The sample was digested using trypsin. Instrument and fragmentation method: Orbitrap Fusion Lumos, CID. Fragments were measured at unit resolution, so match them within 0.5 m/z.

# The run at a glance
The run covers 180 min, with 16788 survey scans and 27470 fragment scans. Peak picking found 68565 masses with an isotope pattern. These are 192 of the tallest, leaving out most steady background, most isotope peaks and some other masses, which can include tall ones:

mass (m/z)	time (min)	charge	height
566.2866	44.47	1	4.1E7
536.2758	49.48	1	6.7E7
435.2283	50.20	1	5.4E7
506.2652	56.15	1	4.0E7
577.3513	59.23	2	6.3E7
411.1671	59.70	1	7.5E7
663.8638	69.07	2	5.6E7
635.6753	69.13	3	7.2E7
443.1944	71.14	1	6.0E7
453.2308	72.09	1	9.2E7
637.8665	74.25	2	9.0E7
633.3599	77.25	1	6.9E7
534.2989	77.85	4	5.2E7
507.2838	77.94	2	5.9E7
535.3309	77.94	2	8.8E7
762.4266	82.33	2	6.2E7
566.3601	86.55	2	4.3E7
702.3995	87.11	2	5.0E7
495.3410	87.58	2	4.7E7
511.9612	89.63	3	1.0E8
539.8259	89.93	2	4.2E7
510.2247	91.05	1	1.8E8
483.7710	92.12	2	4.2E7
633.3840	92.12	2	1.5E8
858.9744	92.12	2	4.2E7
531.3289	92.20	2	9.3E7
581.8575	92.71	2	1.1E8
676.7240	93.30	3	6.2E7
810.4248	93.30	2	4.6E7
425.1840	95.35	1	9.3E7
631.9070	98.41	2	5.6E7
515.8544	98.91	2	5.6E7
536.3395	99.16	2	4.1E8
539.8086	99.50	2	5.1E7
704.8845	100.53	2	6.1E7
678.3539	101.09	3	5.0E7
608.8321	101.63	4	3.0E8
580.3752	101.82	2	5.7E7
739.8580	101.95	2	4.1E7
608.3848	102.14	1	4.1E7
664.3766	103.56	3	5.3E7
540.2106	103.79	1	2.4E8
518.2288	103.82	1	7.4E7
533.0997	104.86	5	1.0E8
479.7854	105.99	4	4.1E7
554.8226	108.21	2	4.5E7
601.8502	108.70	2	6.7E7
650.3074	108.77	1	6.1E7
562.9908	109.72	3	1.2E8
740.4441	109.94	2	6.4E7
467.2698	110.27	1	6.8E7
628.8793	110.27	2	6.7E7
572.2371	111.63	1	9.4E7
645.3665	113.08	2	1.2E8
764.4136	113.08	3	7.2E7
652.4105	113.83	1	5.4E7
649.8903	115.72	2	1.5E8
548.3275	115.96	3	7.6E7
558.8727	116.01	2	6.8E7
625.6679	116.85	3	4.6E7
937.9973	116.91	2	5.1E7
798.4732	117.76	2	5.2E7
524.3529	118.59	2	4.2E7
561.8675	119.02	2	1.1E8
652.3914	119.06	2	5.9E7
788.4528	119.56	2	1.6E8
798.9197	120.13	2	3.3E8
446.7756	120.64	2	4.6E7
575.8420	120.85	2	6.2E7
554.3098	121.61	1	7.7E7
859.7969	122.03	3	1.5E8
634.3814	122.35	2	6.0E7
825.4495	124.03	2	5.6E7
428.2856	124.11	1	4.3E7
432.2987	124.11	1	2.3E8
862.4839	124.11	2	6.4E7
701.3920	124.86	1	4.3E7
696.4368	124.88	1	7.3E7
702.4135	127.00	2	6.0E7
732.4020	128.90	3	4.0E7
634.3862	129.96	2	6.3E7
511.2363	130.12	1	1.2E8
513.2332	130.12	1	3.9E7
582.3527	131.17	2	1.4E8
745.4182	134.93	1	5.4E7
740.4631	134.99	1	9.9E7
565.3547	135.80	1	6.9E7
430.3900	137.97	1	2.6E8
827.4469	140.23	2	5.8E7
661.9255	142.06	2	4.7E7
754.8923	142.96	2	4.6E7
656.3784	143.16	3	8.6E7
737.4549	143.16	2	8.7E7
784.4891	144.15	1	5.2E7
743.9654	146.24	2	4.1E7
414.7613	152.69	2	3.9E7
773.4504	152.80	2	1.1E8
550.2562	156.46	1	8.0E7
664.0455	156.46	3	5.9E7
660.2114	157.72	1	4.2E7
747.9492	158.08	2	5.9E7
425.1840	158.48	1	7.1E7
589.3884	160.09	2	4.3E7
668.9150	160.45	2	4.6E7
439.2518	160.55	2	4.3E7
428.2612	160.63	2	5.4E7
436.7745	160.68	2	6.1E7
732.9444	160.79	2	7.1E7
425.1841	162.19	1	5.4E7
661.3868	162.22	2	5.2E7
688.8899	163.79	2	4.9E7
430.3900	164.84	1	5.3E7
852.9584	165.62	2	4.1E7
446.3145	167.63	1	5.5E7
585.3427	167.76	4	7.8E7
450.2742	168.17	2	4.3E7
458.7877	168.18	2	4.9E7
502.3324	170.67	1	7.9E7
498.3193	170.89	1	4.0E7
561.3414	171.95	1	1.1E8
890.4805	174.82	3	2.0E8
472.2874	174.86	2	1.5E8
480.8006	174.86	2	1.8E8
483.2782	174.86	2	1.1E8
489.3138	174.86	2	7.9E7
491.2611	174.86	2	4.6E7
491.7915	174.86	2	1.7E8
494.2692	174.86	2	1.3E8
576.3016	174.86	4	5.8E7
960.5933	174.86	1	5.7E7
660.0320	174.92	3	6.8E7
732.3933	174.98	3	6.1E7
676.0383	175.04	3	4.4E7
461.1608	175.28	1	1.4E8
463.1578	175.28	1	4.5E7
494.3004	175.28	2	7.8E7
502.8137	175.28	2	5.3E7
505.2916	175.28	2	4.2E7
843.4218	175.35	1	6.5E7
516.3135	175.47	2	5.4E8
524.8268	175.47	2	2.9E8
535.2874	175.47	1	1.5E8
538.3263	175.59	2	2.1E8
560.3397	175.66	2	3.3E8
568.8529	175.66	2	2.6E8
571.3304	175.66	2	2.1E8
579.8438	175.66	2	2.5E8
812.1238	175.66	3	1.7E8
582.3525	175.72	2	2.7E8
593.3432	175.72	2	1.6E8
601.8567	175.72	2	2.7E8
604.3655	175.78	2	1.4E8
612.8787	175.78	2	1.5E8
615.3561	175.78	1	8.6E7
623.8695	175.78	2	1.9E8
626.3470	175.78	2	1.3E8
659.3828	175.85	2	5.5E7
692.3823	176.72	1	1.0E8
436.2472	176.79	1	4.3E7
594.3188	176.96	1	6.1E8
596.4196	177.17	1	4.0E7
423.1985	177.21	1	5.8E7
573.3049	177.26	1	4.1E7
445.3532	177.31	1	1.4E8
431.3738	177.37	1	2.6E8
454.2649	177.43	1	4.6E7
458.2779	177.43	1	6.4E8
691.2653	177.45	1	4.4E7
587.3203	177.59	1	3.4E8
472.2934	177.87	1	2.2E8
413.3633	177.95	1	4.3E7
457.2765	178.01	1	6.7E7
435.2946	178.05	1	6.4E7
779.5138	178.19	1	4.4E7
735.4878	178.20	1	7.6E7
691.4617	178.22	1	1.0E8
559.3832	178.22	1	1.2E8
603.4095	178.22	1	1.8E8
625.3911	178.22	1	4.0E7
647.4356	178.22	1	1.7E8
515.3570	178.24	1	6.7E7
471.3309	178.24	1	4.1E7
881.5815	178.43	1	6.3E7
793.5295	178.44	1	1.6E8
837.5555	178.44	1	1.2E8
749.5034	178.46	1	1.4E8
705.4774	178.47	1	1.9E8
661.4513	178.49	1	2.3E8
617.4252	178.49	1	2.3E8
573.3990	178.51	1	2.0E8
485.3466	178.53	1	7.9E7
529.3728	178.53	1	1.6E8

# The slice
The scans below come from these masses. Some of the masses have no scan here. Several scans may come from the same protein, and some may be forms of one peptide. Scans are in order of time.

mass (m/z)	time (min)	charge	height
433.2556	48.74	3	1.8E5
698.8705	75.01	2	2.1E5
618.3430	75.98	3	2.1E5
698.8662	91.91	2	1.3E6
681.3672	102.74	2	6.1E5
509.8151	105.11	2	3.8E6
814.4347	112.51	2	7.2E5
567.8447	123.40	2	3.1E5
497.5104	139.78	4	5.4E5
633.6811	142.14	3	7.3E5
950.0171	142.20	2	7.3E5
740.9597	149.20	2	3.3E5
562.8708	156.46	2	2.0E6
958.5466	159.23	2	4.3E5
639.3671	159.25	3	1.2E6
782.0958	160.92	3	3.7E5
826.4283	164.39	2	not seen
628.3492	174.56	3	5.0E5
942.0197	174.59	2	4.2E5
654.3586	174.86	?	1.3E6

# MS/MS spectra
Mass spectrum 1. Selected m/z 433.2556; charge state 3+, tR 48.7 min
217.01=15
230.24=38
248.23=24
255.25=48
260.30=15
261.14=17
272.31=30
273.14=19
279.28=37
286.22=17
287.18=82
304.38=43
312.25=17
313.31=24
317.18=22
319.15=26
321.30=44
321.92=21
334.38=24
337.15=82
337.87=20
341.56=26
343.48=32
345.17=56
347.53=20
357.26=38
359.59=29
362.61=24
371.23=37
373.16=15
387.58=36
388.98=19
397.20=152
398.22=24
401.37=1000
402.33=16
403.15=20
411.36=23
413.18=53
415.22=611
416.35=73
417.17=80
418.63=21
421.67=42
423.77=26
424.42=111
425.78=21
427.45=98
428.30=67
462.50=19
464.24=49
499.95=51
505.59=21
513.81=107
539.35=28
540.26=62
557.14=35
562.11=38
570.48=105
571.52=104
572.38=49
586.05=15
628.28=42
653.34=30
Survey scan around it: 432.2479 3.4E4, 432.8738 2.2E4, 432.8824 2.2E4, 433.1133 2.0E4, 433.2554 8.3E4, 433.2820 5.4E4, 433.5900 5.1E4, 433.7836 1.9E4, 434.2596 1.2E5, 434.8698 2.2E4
Sequence: [TMT6plex]-GRNLAEGVPR
Match confidence: 99%
Also possible: nothing close
What each peak is: 272.31 y_2 | 287.18 b_1 | 415.22 a_2 | 513.81 b_8^2 | 628.28 y_6

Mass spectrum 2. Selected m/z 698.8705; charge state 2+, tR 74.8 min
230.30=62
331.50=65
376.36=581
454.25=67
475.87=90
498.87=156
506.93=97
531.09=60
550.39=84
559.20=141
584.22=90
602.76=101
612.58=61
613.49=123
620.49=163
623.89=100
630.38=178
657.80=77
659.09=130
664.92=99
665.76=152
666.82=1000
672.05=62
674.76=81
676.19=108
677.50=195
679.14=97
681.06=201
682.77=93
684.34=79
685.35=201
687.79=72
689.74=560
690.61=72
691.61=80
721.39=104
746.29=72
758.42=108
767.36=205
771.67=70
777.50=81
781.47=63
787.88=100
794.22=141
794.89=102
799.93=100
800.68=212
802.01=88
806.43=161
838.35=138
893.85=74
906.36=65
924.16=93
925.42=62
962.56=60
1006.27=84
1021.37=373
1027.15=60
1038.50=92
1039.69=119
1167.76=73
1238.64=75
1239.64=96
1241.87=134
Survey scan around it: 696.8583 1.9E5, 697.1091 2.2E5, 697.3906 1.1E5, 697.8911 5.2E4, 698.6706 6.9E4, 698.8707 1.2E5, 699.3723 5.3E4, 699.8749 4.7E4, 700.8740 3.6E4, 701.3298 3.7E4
Sequence: [TMT6plex]-EAEAFEDK[TMT6plex]
Match confidence: 99%
Also possible: nothing close
What each peak is: 376.36 y_1 | 531.09 a_3 | 559.20 b_3 | 620.49 y_3 | 630.38 b_4 | 689.74 prec-18^2 | 767.36 y_4 | 777.50 b_5 | 838.35 y_5 | 906.36 b_6 | 1021.37 b_7 | 1038.50 y_7

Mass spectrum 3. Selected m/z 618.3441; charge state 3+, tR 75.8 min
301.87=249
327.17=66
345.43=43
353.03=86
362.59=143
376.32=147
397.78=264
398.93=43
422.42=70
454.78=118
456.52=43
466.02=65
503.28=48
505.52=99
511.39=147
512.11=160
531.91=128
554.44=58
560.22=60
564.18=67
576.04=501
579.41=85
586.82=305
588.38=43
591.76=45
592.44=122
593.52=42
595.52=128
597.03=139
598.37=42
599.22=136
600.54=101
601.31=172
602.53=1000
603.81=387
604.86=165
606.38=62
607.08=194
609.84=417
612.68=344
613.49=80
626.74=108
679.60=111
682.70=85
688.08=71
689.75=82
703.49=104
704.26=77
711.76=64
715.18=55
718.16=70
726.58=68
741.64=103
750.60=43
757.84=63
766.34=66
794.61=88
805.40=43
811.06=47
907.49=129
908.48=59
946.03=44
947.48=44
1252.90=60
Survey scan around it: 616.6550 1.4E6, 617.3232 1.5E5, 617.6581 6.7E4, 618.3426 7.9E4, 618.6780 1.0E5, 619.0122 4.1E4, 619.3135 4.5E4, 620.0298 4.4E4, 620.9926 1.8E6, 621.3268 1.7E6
Sequence: [TMT6plex]-HVEQALNETPEK[TMT6plex]
Match confidence: 99%
Also possible: nothing close
What each peak is: 301.87 y_3^2 | 362.59 b_4^2 | 376.32 y_1 | 397.78 b_5^2 | 505.52 y_2 | 511.39 b_7^2 | 576.04 b_8^2 | 595.52 b_3 | 602.53 y_3 | 612.68 prec-18^3 | 626.74 b_9^2 | 703.49 y_4 | 794.61 b_5 | 907.49 b_6 | 908.48 b_6 isotope

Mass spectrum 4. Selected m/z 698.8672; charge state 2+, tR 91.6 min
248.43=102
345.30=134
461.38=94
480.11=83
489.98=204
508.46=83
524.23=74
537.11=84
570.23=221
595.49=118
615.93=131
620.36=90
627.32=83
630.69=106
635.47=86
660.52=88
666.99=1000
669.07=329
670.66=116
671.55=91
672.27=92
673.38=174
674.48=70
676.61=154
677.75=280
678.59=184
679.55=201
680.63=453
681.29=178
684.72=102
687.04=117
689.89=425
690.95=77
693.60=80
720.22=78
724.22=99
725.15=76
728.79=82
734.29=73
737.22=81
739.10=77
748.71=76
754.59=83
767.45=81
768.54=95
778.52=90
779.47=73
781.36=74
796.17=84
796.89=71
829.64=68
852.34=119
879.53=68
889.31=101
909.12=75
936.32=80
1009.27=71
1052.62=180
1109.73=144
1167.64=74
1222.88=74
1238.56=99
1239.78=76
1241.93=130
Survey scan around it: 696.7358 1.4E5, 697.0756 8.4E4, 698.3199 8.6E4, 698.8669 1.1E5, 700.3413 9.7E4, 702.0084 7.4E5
Sequence: [TMT6plex]-DYSEGASGLLR
Match confidence: 99%
Also possible: nothing close
What each peak is: 345.30 b_1 | 480.11 a_2 | 508.46 b_2 | 595.49 b_3 | 673.38 y_7 | 674.48 y_7 isotope | 689.89 prec-18^2 | 724.22 b_4 | 781.36 b_5 | 852.34 b_6 | 889.31 y_9 | 1052.62 y_10 | 1109.73 b_9 | 1222.88 b_10

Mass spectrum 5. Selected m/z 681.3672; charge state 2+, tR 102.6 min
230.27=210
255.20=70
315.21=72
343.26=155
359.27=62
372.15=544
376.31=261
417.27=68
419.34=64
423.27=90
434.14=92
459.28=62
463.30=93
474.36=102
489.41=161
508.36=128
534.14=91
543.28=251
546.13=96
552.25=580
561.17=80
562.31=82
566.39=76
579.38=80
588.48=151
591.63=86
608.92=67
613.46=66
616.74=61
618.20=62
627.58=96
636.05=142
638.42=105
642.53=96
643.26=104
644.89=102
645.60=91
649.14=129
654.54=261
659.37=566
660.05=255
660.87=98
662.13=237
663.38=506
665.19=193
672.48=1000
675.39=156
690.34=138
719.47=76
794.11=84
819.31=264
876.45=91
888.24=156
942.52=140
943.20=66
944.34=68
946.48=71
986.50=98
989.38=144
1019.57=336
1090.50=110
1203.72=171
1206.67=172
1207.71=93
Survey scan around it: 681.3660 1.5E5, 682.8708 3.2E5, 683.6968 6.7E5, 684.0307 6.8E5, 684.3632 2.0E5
Sequence: [TMT6plex]-IMSEEGLTPR
Match confidence: 99%
Also possible: nothing close
What each peak is: 255.20 y_2-17 | 315.21 a_1 | 343.26 b_1 | 474.36 b_2 | 543.28 y_5 or b_3-18 | 561.17 b_3 | 690.34 b_4 | 819.31 b_5 | 876.45 b_6 | 888.24 y_8 | 989.38 b_7 | 1019.57 y_9 | 1090.50 b_8

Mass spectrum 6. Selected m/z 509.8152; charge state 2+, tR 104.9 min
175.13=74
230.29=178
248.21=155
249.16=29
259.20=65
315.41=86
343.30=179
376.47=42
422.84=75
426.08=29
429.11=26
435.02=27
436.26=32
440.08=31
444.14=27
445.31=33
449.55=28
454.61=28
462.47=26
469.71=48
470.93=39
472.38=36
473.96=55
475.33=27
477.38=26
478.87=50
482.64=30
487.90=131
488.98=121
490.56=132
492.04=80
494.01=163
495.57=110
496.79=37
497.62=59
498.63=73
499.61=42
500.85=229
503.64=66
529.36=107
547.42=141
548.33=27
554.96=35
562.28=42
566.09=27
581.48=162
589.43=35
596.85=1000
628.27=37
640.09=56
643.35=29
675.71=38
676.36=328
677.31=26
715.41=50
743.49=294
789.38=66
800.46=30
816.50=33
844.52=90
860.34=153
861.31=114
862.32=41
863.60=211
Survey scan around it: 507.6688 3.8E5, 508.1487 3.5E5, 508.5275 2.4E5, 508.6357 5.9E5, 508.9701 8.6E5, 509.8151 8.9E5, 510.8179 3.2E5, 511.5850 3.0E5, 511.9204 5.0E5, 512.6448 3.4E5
Sequence: [TMT6plex]-IFGPVTR
Match confidence: 95%
Also possible: nothing close
What each peak is: 175.13 y_1 | 259.20 y_2-17 | 315.41 a_1 | 343.30 b_1 | 500.85 prec-18^2 | 529.36 y_5 or b_3-18 | 547.42 b_3 | 548.33 b_3 isotope | 676.36 y_6 | 677.31 y_6 isotope | 743.49 b_5 | 844.52 b_6

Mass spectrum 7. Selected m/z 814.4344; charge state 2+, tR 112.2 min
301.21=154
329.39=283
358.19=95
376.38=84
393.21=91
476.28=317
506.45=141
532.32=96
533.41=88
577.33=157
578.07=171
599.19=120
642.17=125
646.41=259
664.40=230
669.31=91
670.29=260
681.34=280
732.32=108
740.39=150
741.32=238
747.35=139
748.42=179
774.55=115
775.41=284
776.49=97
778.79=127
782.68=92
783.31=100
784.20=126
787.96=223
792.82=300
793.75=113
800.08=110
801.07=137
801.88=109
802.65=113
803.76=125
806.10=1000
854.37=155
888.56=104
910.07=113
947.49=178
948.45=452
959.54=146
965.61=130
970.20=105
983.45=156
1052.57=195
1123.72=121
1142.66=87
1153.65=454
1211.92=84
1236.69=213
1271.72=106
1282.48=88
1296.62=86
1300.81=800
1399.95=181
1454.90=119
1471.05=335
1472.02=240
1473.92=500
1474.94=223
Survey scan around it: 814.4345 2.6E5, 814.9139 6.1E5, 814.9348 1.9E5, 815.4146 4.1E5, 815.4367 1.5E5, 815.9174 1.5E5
Sequence: [TMT6plex]-YIYALGGNEAATR
Match confidence: 80%
Also possible: nothing close
What each peak is: 393.21 b_1 | 506.45 b_2 | 669.31 b_3 | 740.39 b_4 | 775.41 y_8 | 776.49 y_8 isotope | 888.56 y_9 | 959.54 y_10

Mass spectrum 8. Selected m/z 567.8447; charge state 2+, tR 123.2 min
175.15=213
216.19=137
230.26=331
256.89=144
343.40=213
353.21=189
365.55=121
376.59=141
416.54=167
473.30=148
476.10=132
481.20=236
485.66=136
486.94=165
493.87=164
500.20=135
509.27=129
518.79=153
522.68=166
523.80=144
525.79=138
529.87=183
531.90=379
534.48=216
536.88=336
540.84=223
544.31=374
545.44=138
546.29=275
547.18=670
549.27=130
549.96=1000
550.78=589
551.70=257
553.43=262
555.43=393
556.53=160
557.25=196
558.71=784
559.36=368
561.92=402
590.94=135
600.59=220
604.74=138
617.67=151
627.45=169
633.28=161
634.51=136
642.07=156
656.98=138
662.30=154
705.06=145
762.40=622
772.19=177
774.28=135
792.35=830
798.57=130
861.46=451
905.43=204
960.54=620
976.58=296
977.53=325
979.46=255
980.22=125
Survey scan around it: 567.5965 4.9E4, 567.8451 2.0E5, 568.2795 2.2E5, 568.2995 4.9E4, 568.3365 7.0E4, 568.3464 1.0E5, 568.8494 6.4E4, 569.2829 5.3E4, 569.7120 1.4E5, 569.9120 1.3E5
Sequence: [TMT6plex]-LSFGQVVR
Match confidence: 99%
Also possible: nothing close
What each peak is: 175.15 y_1 | 353.21 y_6^2 | 549.27 a_3 | 558.71 prec-18^2 | 762.40 b_5 | 792.35 y_7 | 861.46 b_6 | 960.54 b_7

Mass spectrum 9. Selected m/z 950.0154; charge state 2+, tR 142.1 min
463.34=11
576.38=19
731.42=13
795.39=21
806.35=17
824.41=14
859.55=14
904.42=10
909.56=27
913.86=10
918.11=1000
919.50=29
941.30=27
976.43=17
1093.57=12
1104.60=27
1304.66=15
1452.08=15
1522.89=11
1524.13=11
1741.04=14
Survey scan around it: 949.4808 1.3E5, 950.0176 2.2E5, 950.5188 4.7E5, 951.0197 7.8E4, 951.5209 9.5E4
Sequence: [TMT6plex]-M[Oxidation]AFAEQGITELSK[TMT6plex]
Match confidence: 90%
Also possible: nothing close
What each peak is: 463.34 y_2 | 576.38 y_3 | 795.39 b_5 | 919.50 y_6 | 1093.57 b_8 | 1104.60 y_8

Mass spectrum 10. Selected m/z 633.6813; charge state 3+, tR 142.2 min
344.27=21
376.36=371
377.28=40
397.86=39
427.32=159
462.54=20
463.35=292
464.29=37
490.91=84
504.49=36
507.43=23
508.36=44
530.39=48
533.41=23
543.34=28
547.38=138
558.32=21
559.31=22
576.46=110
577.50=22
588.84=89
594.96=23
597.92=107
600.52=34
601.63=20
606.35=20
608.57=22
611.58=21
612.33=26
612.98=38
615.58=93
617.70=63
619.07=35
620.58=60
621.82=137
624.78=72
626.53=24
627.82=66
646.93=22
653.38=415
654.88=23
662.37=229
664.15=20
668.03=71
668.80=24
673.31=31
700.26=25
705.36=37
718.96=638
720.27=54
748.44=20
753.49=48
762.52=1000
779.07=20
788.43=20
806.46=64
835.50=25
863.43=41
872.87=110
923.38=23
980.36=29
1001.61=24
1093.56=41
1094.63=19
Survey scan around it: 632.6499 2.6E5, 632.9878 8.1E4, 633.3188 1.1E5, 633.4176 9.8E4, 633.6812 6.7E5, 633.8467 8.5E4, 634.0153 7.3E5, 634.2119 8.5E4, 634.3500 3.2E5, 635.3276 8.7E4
Same neutral mass as scan 9, at another charge and at about the same time. Recurring here: that scan's b_8, y_2 and y_3.
Sequence: [TMT6plex]-M[Oxidation]AFAEQGITELSK[TMT6plex]
Match confidence: 99%
Also possible: nothing close
What each peak is: 376.36 y_1 | 463.35 y_2 | 464.29 y_2 isotope | 490.91 b_7^2 | 547.38 b_8^2 | 576.46 y_3 | 577.50 y_3 isotope | 588.84 b_9-18^2 | 597.92 b_9^2 | 662.37 b_10^2 | 705.36 y_4 | 718.96 b_11^2 | 806.46 y_5 | 923.38 b_6 | 1093.56 b_8 | 1094.63 b_8 isotope

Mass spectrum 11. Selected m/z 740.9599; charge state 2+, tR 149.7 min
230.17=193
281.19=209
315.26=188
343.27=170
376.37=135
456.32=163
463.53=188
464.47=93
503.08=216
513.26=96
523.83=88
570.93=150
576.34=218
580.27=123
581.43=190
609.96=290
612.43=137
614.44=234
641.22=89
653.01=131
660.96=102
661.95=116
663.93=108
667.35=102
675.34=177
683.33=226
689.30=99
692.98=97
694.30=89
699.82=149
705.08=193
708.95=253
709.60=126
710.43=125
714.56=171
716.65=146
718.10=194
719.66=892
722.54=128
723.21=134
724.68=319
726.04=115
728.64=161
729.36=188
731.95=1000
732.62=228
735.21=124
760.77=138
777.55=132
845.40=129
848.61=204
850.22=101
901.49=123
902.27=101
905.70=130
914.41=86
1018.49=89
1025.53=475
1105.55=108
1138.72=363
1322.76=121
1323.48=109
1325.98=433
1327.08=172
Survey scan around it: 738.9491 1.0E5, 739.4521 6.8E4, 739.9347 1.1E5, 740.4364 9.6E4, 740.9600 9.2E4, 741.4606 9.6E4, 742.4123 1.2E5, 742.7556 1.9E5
Sequence: [TMT6plex]-LLGTQYISK[TMT6plex]
Match confidence: 99%
Also possible: nothing close
What each peak is: 315.26 a_1 | 343.27 b_1 | 376.37 y_1 | 456.32 b_2 | 463.53 y_2 | 513.26 b_3 | 576.34 y_3 | 614.44 b_4 | 724.68 b_5-18 | 731.95 prec-18^2 | 905.70 b_6 | 1018.49 b_7 | 1025.53 y_7 | 1105.55 b_8 | 1138.72 y_8

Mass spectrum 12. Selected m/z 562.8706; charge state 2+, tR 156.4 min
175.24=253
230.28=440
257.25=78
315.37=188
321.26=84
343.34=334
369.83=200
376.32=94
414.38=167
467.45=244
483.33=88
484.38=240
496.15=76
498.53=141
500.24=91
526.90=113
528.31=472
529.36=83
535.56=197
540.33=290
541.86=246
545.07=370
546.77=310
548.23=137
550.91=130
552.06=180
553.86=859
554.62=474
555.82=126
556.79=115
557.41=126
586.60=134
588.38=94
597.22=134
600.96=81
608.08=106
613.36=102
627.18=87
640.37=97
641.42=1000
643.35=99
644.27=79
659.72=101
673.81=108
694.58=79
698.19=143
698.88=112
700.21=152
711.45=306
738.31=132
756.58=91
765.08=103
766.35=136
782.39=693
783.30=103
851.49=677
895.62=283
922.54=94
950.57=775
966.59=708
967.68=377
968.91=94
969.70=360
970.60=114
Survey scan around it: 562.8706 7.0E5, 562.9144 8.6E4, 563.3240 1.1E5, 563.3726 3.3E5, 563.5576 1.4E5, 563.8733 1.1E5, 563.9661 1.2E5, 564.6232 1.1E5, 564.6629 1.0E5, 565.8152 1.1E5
Sequence: [TMT6plex]-LANLPLVR
Match confidence: 99%
Also possible: nothing close
What each peak is: 175.24 y_1 | 257.25 y_2-17 | 315.37 a_1 | 343.34 b_1 | 414.38 b_2 | 484.38 y_4 | 500.24 a_3 | 528.31 b_3 | 529.36 b_3 isotope | 553.86 prec-18^2 | 597.22 y_5 | 641.42 b_4 | 694.58 y_6-17 | 711.45 y_6 | 738.31 b_5 | 782.39 y_7 | 783.30 y_7 isotope | 851.49 b_6 | 950.57 b_7

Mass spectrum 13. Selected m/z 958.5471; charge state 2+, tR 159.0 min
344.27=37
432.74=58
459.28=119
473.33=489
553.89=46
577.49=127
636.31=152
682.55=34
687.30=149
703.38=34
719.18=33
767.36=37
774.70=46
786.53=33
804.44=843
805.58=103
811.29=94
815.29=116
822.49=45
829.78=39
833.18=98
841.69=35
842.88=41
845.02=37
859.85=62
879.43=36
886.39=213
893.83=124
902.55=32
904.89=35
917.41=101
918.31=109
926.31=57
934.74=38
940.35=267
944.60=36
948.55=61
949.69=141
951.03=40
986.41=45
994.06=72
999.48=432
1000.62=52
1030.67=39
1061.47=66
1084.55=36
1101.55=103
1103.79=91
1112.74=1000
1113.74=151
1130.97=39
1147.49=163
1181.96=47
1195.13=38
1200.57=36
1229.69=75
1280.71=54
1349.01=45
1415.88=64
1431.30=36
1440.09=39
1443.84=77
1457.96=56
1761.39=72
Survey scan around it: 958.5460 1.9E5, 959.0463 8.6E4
Sequence: [TMT6plex]-GGDVEQALLPAYPK[TMT6plex]
Match confidence: 99%
Also possible: nothing close
What each peak is: 344.27 b_2 | 459.28 b_3 | 473.33 y_2 | 636.31 y_3 | 687.30 b_5 | 786.53 y_5-18 | 804.44 y_5 | 805.58 y_5 isotope | 815.29 b_6 | 886.39 b_7 | 917.41 y_6 | 949.69 prec-18^2 | 999.48 b_8 | 1000.62 b_8 isotope | 1030.67 y_7 | 1101.55 y_8 | 1112.74 b_9 | 1113.74 b_9 isotope | 1229.69 y_9 | 1280.71 b_11 | 1443.84 b_12 | 1457.96 y_11

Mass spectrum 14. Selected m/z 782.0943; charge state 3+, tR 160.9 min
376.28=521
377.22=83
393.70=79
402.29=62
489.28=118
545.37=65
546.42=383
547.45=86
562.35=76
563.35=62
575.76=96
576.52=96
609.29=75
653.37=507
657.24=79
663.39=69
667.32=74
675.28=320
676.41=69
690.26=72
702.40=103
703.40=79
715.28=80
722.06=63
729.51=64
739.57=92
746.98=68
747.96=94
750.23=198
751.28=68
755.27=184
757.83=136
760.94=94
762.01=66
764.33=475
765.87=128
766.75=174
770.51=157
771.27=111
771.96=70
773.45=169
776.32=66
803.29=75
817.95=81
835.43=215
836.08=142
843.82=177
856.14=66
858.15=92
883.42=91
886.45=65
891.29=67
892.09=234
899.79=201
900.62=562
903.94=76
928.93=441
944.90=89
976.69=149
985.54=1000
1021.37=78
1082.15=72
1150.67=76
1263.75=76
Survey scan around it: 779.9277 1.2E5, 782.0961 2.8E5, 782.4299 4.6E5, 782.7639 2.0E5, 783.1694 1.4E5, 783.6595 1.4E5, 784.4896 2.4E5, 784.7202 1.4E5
Sequence: VLHVIPQEYAIDYQEGIK[TMT6plex]
Match confidence: 99%
Also possible: nothing close
What each peak is: 376.28 y_1 | 377.22 y_1 isotope | 402.29 y_5^2 | 489.28 y_2 | 546.42 y_3 | 547.45 y_3 isotope | 562.35 b_5 | 575.76 b_10^2 | 675.28 y_4 | 676.41 y_4 isotope | 770.51 b_7-17 or y_11-18^2 | 776.32 prec-18^3 | 803.29 y_5 | 835.43 b_14^2 | 843.82 y_12^2 | 892.09 y_13^2 | 899.79 b_15^2 | 928.93 b_16^2 | 1150.67 b_10 | 1263.75 b_11

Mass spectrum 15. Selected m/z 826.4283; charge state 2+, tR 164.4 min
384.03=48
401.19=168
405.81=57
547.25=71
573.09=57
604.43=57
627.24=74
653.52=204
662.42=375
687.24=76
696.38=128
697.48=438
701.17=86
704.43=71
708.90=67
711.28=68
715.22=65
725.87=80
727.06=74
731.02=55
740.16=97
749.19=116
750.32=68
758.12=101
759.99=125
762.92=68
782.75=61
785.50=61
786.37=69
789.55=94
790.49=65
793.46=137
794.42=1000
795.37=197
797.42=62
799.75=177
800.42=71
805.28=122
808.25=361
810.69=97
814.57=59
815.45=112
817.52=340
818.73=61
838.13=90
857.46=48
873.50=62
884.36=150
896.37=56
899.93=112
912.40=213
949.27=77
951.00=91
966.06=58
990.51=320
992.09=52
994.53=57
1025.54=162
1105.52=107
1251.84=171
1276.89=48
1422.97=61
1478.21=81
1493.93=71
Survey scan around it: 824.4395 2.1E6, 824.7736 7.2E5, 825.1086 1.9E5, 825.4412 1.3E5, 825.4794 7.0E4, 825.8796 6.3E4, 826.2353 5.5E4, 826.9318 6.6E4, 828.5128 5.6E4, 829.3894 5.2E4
Sequence: [TMT6plex]-GFLDSYIPEPER
Match confidence: 99%
Also possible: nothing close
What each peak is: 384.03 y_3-17 | 401.19 y_3 | 547.25 b_3 | 627.24 y_5 | 662.42 b_4 | 740.16 y_6 | 749.19 b_5 | 750.32 b_5 isotope | 817.52 prec-18^2 | 912.40 b_6 | 990.51 y_8 | 1025.54 b_7 | 1105.52 y_9 | 1251.84 b_9

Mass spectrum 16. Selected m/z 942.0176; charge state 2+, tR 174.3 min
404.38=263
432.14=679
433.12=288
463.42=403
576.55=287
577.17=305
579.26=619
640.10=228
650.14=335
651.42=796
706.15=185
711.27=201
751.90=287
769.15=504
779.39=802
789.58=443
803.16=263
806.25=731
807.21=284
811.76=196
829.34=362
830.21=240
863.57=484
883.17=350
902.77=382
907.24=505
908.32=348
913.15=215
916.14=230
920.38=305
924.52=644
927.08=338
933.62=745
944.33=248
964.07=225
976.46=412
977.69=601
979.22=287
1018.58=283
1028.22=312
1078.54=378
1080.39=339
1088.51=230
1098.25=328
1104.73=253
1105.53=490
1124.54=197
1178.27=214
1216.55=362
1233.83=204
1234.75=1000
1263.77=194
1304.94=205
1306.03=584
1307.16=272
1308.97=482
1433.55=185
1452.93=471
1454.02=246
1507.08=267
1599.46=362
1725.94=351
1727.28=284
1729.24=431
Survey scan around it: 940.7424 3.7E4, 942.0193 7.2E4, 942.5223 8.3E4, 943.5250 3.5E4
Against scan 9, the neutral mass is about 16.00 Da lighter. Recurring here: that scan's y_2, y_3 and y_8. Moved by the same mass: scan 9's b_5 to 779.39.
Sequence: [TMT6plex]-MAFAEQGITELSK[TMT6plex]
Match confidence: 99%
Also possible: nothing close
What each peak is: 404.38 a_2 | 432.14 b_2 | 463.42 y_2 | 576.55 y_3 | 579.26 b_3 | 650.14 b_4 | 779.39 b_5 | 806.25 y_5 | 807.21 y_5 isotope | 907.24 b_6 | 908.32 b_6 isotope | 976.46 y_7 | 1104.73 y_8 | 1178.27 b_9 | 1233.83 y_9 | 1433.55 y_11-18

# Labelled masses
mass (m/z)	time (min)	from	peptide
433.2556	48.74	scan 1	[TMT6plex]-GRNLAEGVPR
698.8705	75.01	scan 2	[TMT6plex]-EAEAFEDK[TMT6plex]
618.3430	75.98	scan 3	[TMT6plex]-HVEQALNETPEK[TMT6plex]
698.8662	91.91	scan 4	[TMT6plex]-DYSEGASGLLR
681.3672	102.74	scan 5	[TMT6plex]-IMSEEGLTPR
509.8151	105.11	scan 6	[TMT6plex]-IFGPVTR
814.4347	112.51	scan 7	[TMT6plex]-YIYALGGNEAATR (uncertain)
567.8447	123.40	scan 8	[TMT6plex]-LSFGQVVR
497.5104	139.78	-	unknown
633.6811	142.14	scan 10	[TMT6plex]-M[Oxidation]AFAEQGITELSK[TMT6plex]
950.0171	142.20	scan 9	[TMT6plex]-M[Oxidation]AFAEQGITELSK[TMT6plex]
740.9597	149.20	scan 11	[TMT6plex]-LLGTQYISK[TMT6plex]
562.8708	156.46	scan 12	[TMT6plex]-LANLPLVR
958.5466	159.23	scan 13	[TMT6plex]-GGDVEQALLPAYPK[TMT6plex]
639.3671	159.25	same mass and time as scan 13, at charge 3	[TMT6plex]-GGDVEQALLPAYPK[TMT6plex]
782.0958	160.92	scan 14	VLHVIPQEYAIDYQEGIK[TMT6plex]
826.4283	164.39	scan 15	[TMT6plex]-GFLDSYIPEPER
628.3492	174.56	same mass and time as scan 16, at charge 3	[TMT6plex]-MAFAEQGITELSK[TMT6plex]
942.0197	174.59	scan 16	[TMT6plex]-MAFAEQGITELSK[TMT6plex]
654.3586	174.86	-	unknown